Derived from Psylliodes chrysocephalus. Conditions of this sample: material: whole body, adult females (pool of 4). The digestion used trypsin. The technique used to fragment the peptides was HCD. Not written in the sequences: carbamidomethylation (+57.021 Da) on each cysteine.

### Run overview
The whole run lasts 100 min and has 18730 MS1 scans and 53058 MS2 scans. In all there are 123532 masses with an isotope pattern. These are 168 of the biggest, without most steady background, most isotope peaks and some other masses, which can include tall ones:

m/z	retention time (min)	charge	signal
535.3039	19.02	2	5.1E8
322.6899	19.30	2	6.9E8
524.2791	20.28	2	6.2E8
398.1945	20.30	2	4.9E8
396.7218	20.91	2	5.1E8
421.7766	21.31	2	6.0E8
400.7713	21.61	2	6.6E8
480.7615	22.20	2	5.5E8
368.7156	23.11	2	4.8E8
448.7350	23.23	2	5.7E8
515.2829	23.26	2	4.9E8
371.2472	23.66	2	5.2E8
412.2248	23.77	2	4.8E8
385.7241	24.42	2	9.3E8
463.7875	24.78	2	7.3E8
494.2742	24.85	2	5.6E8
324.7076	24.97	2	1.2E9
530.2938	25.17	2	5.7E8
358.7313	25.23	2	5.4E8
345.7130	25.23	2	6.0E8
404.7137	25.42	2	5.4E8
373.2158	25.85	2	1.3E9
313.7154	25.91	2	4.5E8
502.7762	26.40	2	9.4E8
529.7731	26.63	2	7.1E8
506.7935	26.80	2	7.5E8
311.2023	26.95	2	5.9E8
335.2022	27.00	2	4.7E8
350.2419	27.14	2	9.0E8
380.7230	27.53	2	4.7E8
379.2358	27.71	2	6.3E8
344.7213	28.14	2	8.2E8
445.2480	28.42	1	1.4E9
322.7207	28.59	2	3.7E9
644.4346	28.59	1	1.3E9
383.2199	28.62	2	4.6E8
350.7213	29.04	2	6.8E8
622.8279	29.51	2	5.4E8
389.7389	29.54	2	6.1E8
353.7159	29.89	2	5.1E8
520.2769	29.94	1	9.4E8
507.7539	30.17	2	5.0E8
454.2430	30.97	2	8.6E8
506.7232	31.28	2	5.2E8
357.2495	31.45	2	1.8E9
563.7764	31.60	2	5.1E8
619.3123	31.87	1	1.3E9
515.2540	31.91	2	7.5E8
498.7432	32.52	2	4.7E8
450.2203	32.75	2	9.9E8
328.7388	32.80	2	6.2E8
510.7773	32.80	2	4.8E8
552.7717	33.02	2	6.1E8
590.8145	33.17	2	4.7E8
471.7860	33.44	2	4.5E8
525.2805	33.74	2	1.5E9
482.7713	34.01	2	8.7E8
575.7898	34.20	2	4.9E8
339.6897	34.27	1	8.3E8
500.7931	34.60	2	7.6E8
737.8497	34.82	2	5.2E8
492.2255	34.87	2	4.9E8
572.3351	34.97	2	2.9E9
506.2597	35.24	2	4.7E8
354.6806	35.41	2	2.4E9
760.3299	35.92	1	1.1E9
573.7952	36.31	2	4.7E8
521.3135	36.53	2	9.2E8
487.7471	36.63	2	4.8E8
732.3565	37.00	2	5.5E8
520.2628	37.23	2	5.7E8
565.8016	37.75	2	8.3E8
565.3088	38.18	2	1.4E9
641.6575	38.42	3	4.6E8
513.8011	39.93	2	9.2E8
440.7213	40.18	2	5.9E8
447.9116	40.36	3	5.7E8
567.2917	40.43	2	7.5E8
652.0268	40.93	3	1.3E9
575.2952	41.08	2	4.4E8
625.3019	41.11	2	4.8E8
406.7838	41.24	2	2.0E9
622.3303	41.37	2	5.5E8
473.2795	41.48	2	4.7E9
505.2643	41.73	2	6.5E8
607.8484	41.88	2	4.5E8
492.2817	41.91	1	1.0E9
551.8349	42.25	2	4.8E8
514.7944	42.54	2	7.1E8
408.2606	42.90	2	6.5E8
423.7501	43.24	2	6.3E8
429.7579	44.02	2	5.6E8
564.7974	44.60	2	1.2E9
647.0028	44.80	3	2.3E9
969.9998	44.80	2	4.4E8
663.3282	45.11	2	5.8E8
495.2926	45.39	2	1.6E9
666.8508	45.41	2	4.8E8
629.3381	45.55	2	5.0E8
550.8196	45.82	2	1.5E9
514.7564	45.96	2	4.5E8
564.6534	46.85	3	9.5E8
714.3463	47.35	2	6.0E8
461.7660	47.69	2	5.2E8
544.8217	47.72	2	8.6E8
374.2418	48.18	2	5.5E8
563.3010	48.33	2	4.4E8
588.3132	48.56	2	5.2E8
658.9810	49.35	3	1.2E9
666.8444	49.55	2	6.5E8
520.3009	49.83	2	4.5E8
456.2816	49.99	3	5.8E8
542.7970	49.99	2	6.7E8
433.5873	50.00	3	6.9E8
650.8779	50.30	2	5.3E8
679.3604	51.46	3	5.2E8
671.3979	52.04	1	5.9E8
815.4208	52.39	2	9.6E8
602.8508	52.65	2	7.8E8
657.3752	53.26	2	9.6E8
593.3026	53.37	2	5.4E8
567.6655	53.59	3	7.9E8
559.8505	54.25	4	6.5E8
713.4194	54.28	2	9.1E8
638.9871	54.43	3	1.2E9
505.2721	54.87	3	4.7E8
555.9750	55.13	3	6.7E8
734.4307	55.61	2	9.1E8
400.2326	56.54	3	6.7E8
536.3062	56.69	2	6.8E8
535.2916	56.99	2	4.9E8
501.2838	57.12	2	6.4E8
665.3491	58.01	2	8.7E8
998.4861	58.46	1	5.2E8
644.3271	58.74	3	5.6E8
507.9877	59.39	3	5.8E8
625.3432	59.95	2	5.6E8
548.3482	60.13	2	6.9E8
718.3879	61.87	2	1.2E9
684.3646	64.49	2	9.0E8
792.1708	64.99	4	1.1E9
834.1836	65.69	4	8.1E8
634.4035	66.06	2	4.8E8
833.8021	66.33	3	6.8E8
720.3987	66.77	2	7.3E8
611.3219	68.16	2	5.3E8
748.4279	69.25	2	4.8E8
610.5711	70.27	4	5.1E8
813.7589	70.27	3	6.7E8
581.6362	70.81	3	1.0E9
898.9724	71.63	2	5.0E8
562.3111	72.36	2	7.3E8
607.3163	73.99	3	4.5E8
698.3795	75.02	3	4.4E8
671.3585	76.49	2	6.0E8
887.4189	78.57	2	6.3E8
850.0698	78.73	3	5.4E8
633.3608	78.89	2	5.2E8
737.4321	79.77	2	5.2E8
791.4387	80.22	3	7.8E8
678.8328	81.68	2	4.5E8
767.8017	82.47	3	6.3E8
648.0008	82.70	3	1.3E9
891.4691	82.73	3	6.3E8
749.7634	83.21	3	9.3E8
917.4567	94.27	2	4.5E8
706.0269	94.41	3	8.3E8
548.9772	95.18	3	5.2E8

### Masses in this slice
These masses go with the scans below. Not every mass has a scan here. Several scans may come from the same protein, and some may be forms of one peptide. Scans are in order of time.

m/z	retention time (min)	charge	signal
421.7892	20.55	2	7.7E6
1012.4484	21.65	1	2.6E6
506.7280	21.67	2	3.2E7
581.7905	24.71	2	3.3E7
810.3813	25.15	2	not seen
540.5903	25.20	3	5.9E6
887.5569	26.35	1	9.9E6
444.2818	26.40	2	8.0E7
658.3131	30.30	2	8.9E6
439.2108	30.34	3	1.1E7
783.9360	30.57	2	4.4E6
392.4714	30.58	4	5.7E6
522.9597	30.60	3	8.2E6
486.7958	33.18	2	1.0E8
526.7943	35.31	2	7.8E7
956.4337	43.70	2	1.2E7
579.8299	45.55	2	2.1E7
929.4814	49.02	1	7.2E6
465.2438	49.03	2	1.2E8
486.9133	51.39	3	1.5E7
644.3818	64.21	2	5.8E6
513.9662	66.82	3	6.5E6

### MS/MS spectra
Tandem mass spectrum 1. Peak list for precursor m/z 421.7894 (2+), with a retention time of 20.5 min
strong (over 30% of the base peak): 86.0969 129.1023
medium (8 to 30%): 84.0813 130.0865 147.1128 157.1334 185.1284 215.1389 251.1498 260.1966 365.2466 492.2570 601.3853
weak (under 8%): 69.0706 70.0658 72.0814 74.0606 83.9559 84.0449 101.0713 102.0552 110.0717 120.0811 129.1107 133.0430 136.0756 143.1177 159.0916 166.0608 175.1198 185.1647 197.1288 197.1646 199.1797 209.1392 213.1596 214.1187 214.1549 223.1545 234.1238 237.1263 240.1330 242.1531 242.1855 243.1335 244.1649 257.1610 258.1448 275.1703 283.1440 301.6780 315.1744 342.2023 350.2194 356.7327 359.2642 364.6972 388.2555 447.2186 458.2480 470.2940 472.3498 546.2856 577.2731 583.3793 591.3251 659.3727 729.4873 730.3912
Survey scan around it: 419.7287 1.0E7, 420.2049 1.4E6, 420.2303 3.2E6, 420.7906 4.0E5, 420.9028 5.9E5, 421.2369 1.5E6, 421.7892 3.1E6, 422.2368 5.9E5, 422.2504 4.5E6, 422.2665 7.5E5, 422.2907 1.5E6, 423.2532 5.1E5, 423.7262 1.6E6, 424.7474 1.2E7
Proposed sequence: IKELVLK, 80% / IKIEVIK, 10%
The fragments do not clearly separate these candidates.
Fragment assignments (top candidate):
72.0814 → imm(V)
84.0449 → imm(E-H2O)
84.0813 → imm(K-NH3)
86.0969 → imm(L/I)
102.0552 → imm(E)
129.1023 → y1-H2O+
130.0865 → y1-NH3+
147.1128 → y1+
242.1855 → b2+
260.1966 → y2+
342.2023 → internal ELV
356.7327 → y6-NH3++
359.2642 → y3+
365.2466 → y6++
470.2940 → internal KELV
472.3498 → y4+
583.3793 → b5+
601.3853 → y5+
729.4873 → y6+

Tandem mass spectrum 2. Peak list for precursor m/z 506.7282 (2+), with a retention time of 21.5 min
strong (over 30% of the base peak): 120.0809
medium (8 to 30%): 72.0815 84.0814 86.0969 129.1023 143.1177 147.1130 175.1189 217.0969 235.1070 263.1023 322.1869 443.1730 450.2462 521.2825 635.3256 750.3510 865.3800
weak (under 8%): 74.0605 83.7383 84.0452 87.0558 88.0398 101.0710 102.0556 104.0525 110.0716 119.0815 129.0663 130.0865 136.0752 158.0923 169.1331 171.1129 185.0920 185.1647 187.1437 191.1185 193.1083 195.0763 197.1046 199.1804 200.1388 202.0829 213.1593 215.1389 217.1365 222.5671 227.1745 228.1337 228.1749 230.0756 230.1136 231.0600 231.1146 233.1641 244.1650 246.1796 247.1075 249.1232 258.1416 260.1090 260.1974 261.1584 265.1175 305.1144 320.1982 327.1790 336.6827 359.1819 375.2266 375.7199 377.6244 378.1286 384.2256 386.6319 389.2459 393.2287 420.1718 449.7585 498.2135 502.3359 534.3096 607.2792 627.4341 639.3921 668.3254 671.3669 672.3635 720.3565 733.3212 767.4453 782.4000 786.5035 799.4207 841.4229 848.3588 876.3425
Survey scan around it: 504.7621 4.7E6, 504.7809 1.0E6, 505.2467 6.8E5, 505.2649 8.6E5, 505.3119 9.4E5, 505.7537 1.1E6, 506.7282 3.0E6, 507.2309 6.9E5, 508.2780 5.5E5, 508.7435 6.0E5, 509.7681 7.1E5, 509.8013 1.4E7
Proposed sequence: FDDNAQFR, 99%
Fragment assignments:
84.0452 → imm(Q-NH3)
87.0558 → imm(N)
88.0398 → imm(D)
101.0710 → imm(Q)
120.0809 → imm(F)
158.0923 → y1-NH3+
175.1189 → y1+
202.0829 → internal DN-CO
230.0756 → internal DN
231.0600 → internal DD
235.1070 → a2+
263.1023 → b2+
322.1869 → y2+
378.1286 → b3+
450.2462 → y3+
498.2135 → p-NH3++
521.2825 → y4+
635.3256 → y5+
733.3212 → y6-NH3+
750.3510 → y6+
848.3588 → y7-NH3+
865.3800 → y7+

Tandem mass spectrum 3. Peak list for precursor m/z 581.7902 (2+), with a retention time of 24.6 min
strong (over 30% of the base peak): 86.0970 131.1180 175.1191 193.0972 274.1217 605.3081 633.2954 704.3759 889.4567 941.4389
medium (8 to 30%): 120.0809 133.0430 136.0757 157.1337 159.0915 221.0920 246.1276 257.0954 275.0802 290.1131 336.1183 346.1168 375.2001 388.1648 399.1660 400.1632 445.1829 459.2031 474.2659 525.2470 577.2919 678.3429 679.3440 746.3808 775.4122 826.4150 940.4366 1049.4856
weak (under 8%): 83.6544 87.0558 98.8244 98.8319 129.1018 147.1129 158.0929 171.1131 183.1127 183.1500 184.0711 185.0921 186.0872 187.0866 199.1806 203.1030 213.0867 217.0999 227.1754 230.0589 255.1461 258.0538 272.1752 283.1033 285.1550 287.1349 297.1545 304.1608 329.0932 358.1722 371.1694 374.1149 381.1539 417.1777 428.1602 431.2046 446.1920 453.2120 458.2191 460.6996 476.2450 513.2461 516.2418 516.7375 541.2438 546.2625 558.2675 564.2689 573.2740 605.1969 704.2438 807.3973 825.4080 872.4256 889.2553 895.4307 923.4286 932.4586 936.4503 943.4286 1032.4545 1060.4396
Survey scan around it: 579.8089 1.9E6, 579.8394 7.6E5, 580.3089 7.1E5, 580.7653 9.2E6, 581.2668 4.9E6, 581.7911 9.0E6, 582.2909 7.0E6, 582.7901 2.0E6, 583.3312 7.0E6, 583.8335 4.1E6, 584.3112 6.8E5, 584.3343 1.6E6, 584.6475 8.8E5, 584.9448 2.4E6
Proposed sequence: ICNAVMVAER, 99%
Fragment assignments:
86.0970 → imm(L/I)
87.0558 → imm(N)
133.0430 → imm(C(cam))
158.0929 → y1-NH3+
171.1131 → internal AV
175.1191 → y1+
186.0872 → internal NA
246.1276 → a2+
274.1217 → b2+
275.0802 → internal CN
285.1550 → internal NAV
287.1349 → y2-NH3+
304.1608 → y2+
346.1168 → internal CNA
358.1722 → y3-NH3+
375.2001 → y3+
388.1648 → b3+
431.2046 → a4+
445.1829 → internal CNAV
459.2031 → b4+
474.2659 → y4+
516.2418 → y9-H2O++
516.7375 → y9-NH3++
525.2470 → y9++
541.2438 → b5-NH3+
558.2675 → b5+
573.2740 → p-NH3++
605.3081 → y5+
704.3759 → y6+
775.4122 → y7+
872.4256 → y8-NH3+
889.4567 → y8+
1032.4545 → y9-NH3+
1049.4856 → y9+

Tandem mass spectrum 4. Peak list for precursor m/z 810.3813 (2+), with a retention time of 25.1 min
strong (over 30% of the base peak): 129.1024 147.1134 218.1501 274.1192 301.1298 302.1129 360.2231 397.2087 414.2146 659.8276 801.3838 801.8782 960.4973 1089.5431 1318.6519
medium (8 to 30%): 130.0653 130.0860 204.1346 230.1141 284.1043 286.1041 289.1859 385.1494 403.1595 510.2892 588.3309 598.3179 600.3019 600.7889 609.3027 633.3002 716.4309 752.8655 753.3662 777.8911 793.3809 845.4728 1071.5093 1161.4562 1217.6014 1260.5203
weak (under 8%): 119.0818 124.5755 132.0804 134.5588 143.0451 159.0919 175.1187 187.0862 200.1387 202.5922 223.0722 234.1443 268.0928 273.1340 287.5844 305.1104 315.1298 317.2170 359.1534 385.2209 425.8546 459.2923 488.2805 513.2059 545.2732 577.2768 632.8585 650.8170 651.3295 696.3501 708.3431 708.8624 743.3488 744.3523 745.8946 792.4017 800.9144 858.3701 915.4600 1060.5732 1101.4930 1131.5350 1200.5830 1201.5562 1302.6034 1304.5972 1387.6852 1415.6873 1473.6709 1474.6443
Proposed sequence: DWTQEDEKEVAAAK, 99%
Fragment assignments:
129.1024 → y1-H2O+
130.0860 → y1-NH3+
147.1134 → y1+
159.0919 → imm(W)
200.1387 → y2-H2O+
218.1501 → y2+
230.1141 → internal TQ
274.1192 → a2+
284.1043 → b2-H2O+
289.1859 → y3+
302.1129 → b2+
359.1534 → internal TQE
360.2231 → y4+
385.1494 → b3-H2O+
403.1595 → b3+
459.2923 → y5+
513.2059 → b4-H2O+
545.2732 → y10++
588.3309 → y6+
600.3019 → y11-H2O++
600.7889 → y11-NH3++
609.3027 → y11++
650.8170 → y12-H2O++
659.8276 → y12++
716.4309 → y7+
744.3523 → y13-NH3++
752.8655 → y13++
753.3662 → y13++ isotope
801.3838 → p-H2O++
801.8782 → p-NH3++
845.4728 → y8+
960.4973 → y9+
1089.5431 → y10+
1161.4562 → b9+
1200.5830 → y11-NH3+
1217.6014 → y11+
1260.5203 → b10+
1318.6519 → y12+

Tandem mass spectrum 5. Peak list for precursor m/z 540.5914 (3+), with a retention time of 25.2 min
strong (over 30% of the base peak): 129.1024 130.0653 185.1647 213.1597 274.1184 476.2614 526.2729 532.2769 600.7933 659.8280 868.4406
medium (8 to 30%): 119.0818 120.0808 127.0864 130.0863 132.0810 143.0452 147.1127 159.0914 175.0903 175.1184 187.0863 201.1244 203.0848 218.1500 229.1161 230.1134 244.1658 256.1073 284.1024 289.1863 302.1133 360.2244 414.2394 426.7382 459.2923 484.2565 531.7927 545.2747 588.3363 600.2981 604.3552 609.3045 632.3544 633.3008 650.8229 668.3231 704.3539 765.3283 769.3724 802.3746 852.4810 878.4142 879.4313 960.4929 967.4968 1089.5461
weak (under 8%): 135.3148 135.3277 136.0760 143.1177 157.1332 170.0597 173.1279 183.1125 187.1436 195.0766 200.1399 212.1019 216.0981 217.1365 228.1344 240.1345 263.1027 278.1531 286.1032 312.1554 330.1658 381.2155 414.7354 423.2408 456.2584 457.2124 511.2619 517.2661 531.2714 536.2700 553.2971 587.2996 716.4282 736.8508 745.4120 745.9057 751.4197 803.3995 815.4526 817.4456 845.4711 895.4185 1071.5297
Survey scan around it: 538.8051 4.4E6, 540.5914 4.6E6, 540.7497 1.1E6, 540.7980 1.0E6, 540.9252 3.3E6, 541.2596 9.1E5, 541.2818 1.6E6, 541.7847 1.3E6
Same neutral mass as scan 4, at another charge and at about the same time. The peaks in common include that scan's y6+, y7+, y8+, y9+, y10+, y10++, y11++ and y12++.
Proposed sequence: DWTQEDEKEVAAAK, 99%
Fragment assignments:
129.1024 → y1-H2O+
130.0863 → y1-NH3+
147.1127 → y1+
159.0914 → imm(W)
200.1399 → y2-H2O+
201.1244 → y2-NH3+
218.1500 → y2+
274.1184 → a2+
284.1024 → b2-H2O+
289.1863 → y3+
302.1133 → b2+
360.2244 → y4+
414.2394 → y8-H2O++
423.2408 → y8++
459.2923 → y5+
536.2700 → y10-H2O++
545.2747 → y10++
588.3363 → y6+
600.2981 → y11-H2O++
600.7933 → y11-NH3++
609.3045 → y11++
650.8229 → y12-H2O++
659.8280 → y12++
716.4282 → y7+
845.4711 → y8+
960.4929 → y9+
1071.5297 → y10-H2O+
1089.5461 → y10+

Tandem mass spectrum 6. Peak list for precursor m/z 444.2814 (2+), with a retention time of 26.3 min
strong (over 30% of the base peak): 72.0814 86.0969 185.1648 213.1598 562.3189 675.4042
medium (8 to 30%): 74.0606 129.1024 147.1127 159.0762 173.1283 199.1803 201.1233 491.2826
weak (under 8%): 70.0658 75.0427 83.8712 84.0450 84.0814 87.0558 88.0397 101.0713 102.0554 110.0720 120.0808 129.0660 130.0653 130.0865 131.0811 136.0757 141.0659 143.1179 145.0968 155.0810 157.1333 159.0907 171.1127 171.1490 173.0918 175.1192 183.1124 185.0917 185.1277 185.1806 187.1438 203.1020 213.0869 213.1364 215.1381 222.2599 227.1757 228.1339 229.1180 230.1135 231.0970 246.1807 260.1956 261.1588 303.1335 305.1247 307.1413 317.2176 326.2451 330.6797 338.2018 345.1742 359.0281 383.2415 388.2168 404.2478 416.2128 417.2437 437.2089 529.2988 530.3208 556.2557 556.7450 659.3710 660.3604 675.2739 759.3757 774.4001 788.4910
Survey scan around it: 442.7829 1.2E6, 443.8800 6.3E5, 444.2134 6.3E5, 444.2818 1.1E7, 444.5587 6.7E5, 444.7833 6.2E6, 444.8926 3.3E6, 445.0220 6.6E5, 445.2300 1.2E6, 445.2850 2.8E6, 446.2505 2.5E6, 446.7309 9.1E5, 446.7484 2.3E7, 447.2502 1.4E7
Proposed sequence: VLIASSGLK, 99%
Fragment assignments:
72.0814 → imm(V)
84.0814 → imm(K-NH3)
86.0969 → imm(L/I)
129.1024 → y1-H2O+
130.0865 → y1-NH3+
131.0811 → internal AS-CO
141.0659 → internal AS-H2O
143.1179 → internal GL-CO
147.1127 → y1+
157.1333 → internal IA-CO
159.0762 → internal AS
171.1127 → internal GL
185.1277 → internal IA
185.1648 → a2+
199.1803 → internal LI-CO
213.1598 → b2+
227.1757 → internal LI
260.1956 → y2+
317.2176 → y3+
326.2451 → b3+
338.2018 → y7++
345.1742 → internal SSGL
404.2478 → y4+
491.2826 → y5+
562.3189 → y6+
675.4042 → y7+
788.4910 → y8+

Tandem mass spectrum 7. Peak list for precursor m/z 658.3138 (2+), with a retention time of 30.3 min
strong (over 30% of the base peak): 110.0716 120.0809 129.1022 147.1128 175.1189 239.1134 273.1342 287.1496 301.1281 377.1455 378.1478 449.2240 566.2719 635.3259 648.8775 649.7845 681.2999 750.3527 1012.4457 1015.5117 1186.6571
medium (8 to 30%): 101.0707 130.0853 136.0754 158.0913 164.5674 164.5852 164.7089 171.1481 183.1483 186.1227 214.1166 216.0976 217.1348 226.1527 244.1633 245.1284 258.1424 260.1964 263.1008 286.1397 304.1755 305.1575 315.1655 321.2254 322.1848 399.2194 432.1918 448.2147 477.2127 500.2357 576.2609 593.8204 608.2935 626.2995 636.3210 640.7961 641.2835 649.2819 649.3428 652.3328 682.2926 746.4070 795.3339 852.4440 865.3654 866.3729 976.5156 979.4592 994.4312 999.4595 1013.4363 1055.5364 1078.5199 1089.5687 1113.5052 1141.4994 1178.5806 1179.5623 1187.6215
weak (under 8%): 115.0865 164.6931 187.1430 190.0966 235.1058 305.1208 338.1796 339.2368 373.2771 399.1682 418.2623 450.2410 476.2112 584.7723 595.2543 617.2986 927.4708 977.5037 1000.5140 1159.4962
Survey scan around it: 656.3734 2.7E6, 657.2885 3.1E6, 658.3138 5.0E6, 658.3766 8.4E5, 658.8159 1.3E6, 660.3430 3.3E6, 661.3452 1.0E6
Compared with scan 2, this peptide measures about 303.17 Da heavier. Recurring here: scan 2's y1+, y2+, y3+, y5+, y6+ and y7+. Moved by the same mass: scan 2's b2+ to 566.2719 (b4+ here), b3+ to 681.2999 (b5+ here).
Proposed sequence: FRFDDNAQFR, 99%
Fragment assignments:
101.0707 → imm(Q)
120.0809 → imm(F)
158.0913 → y1-NH3+
175.1189 → y1+
287.1496 → b2-NH3+
304.1755 → b2+
305.1575 → y2-NH3+
322.1848 → y2+
450.2410 → y3+
566.2719 → b4+
576.2609 → y9-NH3++
584.7723 → y9++
635.3259 → y5+
649.7845 → p-NH3++
681.2999 → b5+
750.3527 → y6+
795.3339 → b6+
865.3654 → y7+
866.3729 → b7+
994.4312 → b8+
1012.4457 → y8+
1113.5052 → a9+
1141.4994 → b9+

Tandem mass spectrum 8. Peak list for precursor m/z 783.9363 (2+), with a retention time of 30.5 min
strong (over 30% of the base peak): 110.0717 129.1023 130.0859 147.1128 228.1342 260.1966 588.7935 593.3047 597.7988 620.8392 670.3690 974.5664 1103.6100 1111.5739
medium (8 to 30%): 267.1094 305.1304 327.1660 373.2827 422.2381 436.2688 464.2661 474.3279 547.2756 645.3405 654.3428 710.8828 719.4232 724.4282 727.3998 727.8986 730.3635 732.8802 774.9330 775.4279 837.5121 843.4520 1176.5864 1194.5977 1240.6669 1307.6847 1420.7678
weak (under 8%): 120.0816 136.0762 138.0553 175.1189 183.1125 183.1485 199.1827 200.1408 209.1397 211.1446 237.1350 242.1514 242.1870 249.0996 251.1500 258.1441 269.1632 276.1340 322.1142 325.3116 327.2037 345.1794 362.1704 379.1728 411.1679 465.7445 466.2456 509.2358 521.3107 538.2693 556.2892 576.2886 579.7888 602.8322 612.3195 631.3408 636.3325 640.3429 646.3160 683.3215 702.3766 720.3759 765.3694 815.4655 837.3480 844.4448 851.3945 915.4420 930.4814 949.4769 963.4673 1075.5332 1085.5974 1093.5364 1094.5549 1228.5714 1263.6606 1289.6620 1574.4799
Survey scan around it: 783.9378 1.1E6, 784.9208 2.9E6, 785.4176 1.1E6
Proposed sequence: LNVHEHISYTLLK, 99%
Fragment assignments:
110.0717 → imm(H)
129.1023 → y1-H2O+
130.0859 → y1-NH3+
136.0762 → imm(Y)
147.1128 → y1+
200.1408 → a2+
209.1397 → internal VH-CO
228.1342 → b2+
237.1350 → internal VH
242.1870 → y2-H2O+
249.0996 → internal HE-H2O
251.1500 → internal HI
260.1966 → y2+
267.1094 → internal HE
327.2037 → b3+
373.2827 → y3+
436.2688 → a4+
464.2661 → b4+
465.7445 → b8++
466.2456 → b8++ isotope
474.3279 → y4+
538.2693 → b9-H2O++
547.2756 → b9++
576.2886 → b5-NH3+
588.7935 → b10-H2O++
593.3047 → b5+
597.7988 → b10++
612.3195 → y10-NH3++
620.8392 → y10++
645.3405 → b11-H2O++
654.3428 → b11++
670.3690 → y11++
702.3766 → b12-NH3++
710.8828 → b12++
724.4282 → y6+
727.3998 → y12++
727.8986 → y12++ isotope
730.3635 → b6+
774.9330 → p-H2O++
775.4279 → p-NH3++
837.5121 → y7+
843.4520 → b7+
930.4814 → b8+
974.5664 → y8+
1075.5332 → b9-H2O+
1085.5974 → y9-H2O+
1093.5364 → b9+
1103.6100 → y9+
1176.5864 → b10-H2O+
1194.5977 → b10+
1240.6669 → y10+
1289.6620 → b11-H2O+
1307.6847 → b11+
1420.7678 → b12+

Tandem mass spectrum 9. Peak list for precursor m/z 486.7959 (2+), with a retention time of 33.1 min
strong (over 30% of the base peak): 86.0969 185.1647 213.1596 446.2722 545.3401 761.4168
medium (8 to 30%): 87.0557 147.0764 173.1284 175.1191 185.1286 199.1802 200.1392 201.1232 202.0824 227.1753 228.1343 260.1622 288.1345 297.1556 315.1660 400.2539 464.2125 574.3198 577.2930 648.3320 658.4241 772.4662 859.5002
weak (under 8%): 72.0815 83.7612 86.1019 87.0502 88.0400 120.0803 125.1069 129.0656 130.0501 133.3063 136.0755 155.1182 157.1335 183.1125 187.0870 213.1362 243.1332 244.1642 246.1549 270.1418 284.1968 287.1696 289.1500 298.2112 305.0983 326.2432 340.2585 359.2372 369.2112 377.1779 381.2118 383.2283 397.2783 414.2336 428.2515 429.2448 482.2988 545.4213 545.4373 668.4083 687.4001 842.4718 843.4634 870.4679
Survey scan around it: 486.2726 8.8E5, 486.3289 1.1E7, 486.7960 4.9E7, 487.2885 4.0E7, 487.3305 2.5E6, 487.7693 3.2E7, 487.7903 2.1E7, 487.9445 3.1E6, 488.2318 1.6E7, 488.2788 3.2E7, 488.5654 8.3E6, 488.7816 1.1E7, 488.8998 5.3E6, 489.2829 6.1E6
Proposed sequence: LSNIVSLAR, 99%
Fragment assignments:
72.0815 → imm(V)
86.0969 → imm(L/I)
87.0557 → imm(N)
157.1335 → internal LA-CO
173.1284 → a2+
175.1191 → y1+
183.1125 → b2-H2O+
185.1286 → internal LA
200.1392 → internal NI-CO
201.1232 → b2+
202.0824 → internal SN
228.1343 → internal NI
246.1549 → y2+
287.1696 → a3+
297.1556 → b3-H2O+
315.1660 → b3+
359.2372 → y3+
400.2539 → a4+
414.2336 → internal SNIV
428.2515 → b4+
429.2448 → y4-NH3+
446.2722 → y4+
545.3401 → y5+
658.4241 → y6+
772.4662 → y7+
842.4718 → y8-NH3+
859.5002 → y8+
Likely also present: LVIAISSDR, charge 2, m/z 487.29; its peaks: b2+ 213.1596, b3+ 326.2432, y3+ 377.1779, b4+ 397.2783, y4+ 464.2125, y5+ 577.2930, y6+ 648.3320, y7+ 761.4168

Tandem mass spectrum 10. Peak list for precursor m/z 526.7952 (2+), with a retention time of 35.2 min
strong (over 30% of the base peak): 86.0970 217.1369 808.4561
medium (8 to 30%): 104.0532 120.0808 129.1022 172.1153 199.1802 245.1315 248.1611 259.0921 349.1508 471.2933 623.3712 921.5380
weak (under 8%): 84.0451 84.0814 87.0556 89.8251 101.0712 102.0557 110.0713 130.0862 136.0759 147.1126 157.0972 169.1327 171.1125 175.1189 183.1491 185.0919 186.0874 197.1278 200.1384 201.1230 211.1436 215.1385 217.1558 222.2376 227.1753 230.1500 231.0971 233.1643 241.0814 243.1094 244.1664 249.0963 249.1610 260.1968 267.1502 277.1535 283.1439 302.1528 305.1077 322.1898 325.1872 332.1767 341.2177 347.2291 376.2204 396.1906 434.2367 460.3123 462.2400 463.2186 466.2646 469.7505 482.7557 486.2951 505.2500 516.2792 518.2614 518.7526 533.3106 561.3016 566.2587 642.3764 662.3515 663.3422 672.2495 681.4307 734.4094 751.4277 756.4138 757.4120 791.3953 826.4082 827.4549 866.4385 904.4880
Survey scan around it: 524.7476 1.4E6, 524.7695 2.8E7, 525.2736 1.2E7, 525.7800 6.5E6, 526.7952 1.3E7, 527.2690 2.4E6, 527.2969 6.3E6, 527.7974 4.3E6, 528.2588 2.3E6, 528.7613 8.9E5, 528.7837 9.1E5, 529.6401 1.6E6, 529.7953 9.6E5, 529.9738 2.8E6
Proposed sequence: MLGQYLVTK, 99%
Fragment assignments:
84.0451 → imm(Q-NH3)
84.0814 → imm(K-NH3)
86.0970 → imm(L/I)
101.0712 → imm(Q)
104.0532 → imm(M)
129.1022 → y1-H2O+
130.0862 → y1-NH3+
136.0759 → imm(Y)
147.1126 → y1+
171.1125 → internal LG
186.0874 → internal GQ
201.1230 → internal VT
217.1369 → a2+
230.1500 → y2-H2O+
245.1315 → b2+
248.1611 → y2+
249.1610 → internal YL-CO
277.1535 → internal YL
302.1528 → b3+
347.2291 → y3+
349.1508 → internal GQY
376.2204 → y6++
460.3123 → y4+
623.3712 → y5+
734.4094 → y6-NH3+
751.4277 → y6+
808.4561 → y7+
921.5380 → y8+

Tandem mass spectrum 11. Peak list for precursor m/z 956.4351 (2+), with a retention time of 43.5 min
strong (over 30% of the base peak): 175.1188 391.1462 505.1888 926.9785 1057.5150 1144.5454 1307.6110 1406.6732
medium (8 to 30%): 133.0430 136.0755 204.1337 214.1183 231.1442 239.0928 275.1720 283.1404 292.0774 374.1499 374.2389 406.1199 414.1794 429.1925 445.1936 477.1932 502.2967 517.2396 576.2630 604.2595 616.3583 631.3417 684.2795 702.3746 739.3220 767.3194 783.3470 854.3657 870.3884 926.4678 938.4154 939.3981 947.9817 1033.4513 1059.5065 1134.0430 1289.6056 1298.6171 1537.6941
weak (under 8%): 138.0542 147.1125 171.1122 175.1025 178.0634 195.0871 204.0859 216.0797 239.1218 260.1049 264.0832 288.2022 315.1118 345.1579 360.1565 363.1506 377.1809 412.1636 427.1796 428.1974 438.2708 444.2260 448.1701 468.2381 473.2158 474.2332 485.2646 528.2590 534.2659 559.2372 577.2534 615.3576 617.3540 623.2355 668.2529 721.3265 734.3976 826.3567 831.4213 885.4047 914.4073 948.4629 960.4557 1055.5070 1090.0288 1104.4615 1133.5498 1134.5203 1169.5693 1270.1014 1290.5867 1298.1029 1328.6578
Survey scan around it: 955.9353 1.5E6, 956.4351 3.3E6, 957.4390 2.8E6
Proposed sequence: GGVCMVYSPEEAEQVAGK isolated at M+1, 99%
Fragment assignments:
133.0430 → imm(C(cam))
136.0755 → imm(Y)
147.1125 → y1+
171.1122 → internal VA
204.1337 → y2+
214.1183 → b3+
260.1049 → internal VC
264.0832 → internal CM-CO
275.1720 → y3+
292.0774 → internal CM
374.1499 → b4+
374.2389 → y4+
391.1462 → internal VCM
427.1796 → internal PEEA
448.1701 → internal GVCM
477.1932 → a5+
485.2646 → y5-NH3+
502.2967 → y5+
505.1888 → b5+
576.2630 → a6+
604.2595 → b6+
631.3417 → y6+
684.2795 → internal PEEAEQ
702.3746 → y7+
739.3220 → a7+
767.3194 → b7+
831.4213 → y8+
960.4557 → y9+
1057.5150 → y10+
1144.5454 → y11+
1289.6056 → y12-H2O+
1290.5867 → y12-NH3+
1307.6110 → y12+
1406.6732 → y13+

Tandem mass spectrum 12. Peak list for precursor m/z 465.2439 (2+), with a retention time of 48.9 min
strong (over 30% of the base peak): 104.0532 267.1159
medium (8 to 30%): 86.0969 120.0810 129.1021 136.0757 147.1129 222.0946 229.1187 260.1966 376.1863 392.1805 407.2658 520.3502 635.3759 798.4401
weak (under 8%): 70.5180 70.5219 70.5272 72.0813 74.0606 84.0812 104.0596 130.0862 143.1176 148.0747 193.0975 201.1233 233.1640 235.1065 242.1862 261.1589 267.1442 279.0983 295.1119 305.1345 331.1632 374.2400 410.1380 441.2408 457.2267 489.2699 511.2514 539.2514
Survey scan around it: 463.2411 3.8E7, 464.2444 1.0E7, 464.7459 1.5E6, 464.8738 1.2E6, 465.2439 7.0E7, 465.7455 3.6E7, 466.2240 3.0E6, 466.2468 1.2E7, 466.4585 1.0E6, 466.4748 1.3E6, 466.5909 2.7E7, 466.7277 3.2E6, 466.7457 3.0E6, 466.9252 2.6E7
Proposed sequence: MYDLFIK, 99%
Fragment assignments:
84.0812 → imm(K-NH3)
86.0969 → imm(L/I)
104.0532 → imm(M)
120.0810 → imm(F)
129.1021 → y1-H2O+
130.0862 → y1-NH3+
136.0757 → imm(Y)
147.1129 → y1+
201.1233 → internal DL-CO
229.1187 → internal DL
233.1640 → internal LF-CO
242.1862 → y2-H2O+
260.1966 → y2+
261.1589 → internal LF
267.1159 → a2+
279.0983 → internal YD
295.1119 → b2+
376.1863 → internal DLF
392.1805 → internal YDL
407.2658 → y3+
410.1380 → b3+
489.2699 → internal DLFI
520.3502 → y4+
539.2514 → internal YDLF
635.3759 → y5+
798.4401 → y6+

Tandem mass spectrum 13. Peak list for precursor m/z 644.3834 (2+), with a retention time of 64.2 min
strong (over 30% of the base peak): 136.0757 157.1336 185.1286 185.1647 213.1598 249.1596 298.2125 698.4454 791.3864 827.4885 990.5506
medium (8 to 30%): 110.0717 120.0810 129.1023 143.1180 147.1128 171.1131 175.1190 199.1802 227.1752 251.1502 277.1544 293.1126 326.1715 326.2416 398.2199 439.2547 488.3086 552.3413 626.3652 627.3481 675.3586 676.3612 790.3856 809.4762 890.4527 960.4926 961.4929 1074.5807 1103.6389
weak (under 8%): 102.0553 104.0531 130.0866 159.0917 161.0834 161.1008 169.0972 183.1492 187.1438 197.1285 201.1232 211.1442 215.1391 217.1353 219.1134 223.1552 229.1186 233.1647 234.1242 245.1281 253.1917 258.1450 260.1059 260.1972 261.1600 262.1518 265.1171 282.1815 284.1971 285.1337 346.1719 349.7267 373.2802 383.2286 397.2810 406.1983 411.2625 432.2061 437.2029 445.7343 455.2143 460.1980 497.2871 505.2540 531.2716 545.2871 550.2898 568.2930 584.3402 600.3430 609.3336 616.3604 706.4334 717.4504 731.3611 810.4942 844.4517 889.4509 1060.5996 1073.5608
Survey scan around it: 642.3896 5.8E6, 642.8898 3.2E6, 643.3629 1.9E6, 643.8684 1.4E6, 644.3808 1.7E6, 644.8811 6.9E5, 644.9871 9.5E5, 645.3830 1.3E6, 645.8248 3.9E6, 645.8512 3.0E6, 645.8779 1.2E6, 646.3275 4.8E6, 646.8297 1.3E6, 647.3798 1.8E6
Proposed sequence: AILYEPIDIIK, 99%
Fragment assignments:
102.0553 → imm(E)
129.1023 → y1-H2O+
130.0866 → y1-NH3+
136.0757 → imm(Y)
147.1128 → y1+
157.1336 → a2+
185.1286 → b2+
260.1972 → y2+
298.2125 → b3+
326.1715 → internal PID
349.7267 → y6++
373.2802 → y3+
406.1983 → internal LYE
439.2547 → internal PIDI
455.2143 → internal EPID
488.3086 → y4+
552.3413 → internal PIDII
698.4454 → y6+
809.4762 → y7-H2O+
827.4885 → y7+
990.5506 → y8+
1103.6389 → y9+

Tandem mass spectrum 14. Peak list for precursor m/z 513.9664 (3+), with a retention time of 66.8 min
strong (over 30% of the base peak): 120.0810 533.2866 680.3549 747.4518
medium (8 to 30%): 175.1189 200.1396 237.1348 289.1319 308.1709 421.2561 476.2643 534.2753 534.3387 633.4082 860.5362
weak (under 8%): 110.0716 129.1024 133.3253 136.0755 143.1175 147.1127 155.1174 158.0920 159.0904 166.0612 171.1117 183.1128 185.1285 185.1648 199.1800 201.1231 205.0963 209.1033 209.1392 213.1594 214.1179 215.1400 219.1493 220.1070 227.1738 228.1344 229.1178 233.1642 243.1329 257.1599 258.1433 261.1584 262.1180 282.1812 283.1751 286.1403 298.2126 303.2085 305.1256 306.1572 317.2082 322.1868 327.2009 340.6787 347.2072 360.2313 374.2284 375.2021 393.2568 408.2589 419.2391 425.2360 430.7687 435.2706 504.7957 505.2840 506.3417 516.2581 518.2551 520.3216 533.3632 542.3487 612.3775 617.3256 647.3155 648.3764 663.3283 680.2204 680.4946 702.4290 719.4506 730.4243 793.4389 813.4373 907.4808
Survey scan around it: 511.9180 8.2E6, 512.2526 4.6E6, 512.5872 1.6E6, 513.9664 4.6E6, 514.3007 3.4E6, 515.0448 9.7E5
Proposed sequence: VHAILVNIFGGIMR, 99%
Fragment assignments:
110.0716 → imm(H)
120.0810 → imm(F)
143.1175 → internal GI-CO
158.0920 → y1-NH3+
171.1117 → internal GI
175.1189 → y1+
185.1285 → internal AI
185.1648 → internal LV-CO
199.1800 → internal IL-CO
200.1396 → internal NI-CO
205.0963 → internal FG
209.1033 → internal HA
209.1392 → a2+
213.1594 → internal LV
214.1179 → internal VN
227.1738 → internal IL
228.1344 → internal NI
233.1642 → internal IF-CO
237.1348 → b2+
261.1584 → internal IF
262.1180 → internal FGG
289.1319 → y2-NH3+
298.2126 → internal AIL
306.1572 → y2+
308.1709 → b3+
317.2082 → b6++
322.1868 → internal HAI
327.2009 → internal LVN
340.6787 → y6++
374.2284 → b7++
375.2021 → internal NIF
419.2391 → y3+
421.2561 → b4+
430.7687 → b8++
435.2706 → internal HAIL
476.2643 → y4+
506.3417 → a5+
516.2581 → y5-NH3+
533.2866 → y5+
534.3387 → b5+
633.4082 → b6+
663.3283 → y6-NH3+
680.3549 → y6+
730.4243 → b7-NH3+
747.4518 → b7+
793.4389 → y7+
860.5362 → b8+
907.4808 → y8+

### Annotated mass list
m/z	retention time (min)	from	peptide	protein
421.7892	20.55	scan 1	IKELVLK (uncertain)	Succinate--CoA ligase [ADP-forming] subunit beta, mitochondrial (A0A9P0CZ46), if the peptide is right
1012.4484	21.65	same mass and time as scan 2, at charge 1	FDDNAQFR	Succinate--CoA ligase [ADP-forming] subunit beta, mitochondrial (A0A9P0CZ46)
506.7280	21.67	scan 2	FDDNAQFR	Succinate--CoA ligase [ADP-forming] subunit beta, mitochondrial (A0A9P0CZ46)
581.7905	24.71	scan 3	ICNAVMVAER	Succinate--CoA ligase [ADP-forming] subunit beta, mitochondrial (A0A9P0CZ46)
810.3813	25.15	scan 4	DWTQEDEKEVAAAK	Succinate--CoA ligase [ADP-forming] subunit beta, mitochondrial (A0A9P0CZ46)
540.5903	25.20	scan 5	DWTQEDEKEVAAAK	Succinate--CoA ligase [ADP-forming] subunit beta, mitochondrial (A0A9P0CZ46)
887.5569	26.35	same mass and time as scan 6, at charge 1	VLIASSGLK	Succinate--CoA ligase [ADP-forming] subunit beta, mitochondrial (A0A9P0CZ46)
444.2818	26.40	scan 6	VLIASSGLK	Succinate--CoA ligase [ADP-forming] subunit beta, mitochondrial (A0A9P0CZ46)
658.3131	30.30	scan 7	FRFDDNAQFR	Succinate--CoA ligase [ADP-forming] subunit beta, mitochondrial (A0A9P0CZ46)
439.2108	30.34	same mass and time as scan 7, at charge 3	FRFDDNAQFR	Succinate--CoA ligase [ADP-forming] subunit beta, mitochondrial (A0A9P0CZ46)
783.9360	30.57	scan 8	LNVHEHISYTLLK	Succinate--CoA ligase [ADP-forming] subunit beta, mitochondrial (A0A9P0CZ46)
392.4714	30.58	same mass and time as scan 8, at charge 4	LNVHEHISYTLLK	Succinate--CoA ligase [ADP-forming] subunit beta, mitochondrial (A0A9P0CZ46)
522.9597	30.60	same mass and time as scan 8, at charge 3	LNVHEHISYTLLK	Succinate--CoA ligase [ADP-forming] subunit beta, mitochondrial (A0A9P0CZ46)
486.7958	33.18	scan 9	LSNIVSLAR	Succinate--CoA ligase [ADP-forming] subunit beta, mitochondrial (A0A9P0CZ46)
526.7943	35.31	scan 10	MLGQYLVTK	Succinate--CoA ligase [ADP-forming] subunit beta, mitochondrial (A0A9P0CZ46)
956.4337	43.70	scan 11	GGVCMVYSPEEAEQVAGK isolated at M+1	Succinate--CoA ligase [ADP-forming] subunit beta, mitochondrial (A0A9P0CZ46)
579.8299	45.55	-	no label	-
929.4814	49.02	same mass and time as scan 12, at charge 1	MYDLFIK	Succinate--CoA ligase [ADP-forming] subunit beta, mitochondrial (A0A9P0CZ46)
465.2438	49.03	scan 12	MYDLFIK	Succinate--CoA ligase [ADP-forming] subunit beta, mitochondrial (A0A9P0CZ46)
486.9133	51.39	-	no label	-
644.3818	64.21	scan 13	AILYEPIDIIK	Succinate--CoA ligase [ADP-forming] subunit beta, mitochondrial (A0A9P0CZ46)
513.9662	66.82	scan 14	VHAILVNIFGGIMR	Succinate--CoA ligase [ADP-forming] subunit beta, mitochondrial (A0A9P0CZ46)

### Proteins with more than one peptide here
- Scans 2, 3, 4, 5, 6, 7, 8, 9, 10, 11, 12, 13 and 14: 12 peptides of Succinate--CoA ligase [ADP-forming] subunit beta, mitochondrial (PSYICH_LOCUS8601, A0A9P0CZ46). These scans cover residues 37-49, 101-127, 135-144, 186-196, 226-232, 258-267, 276-289, 353-366, 401-409 and 426-434 of its 446 residues. Scan 1 may belong here too.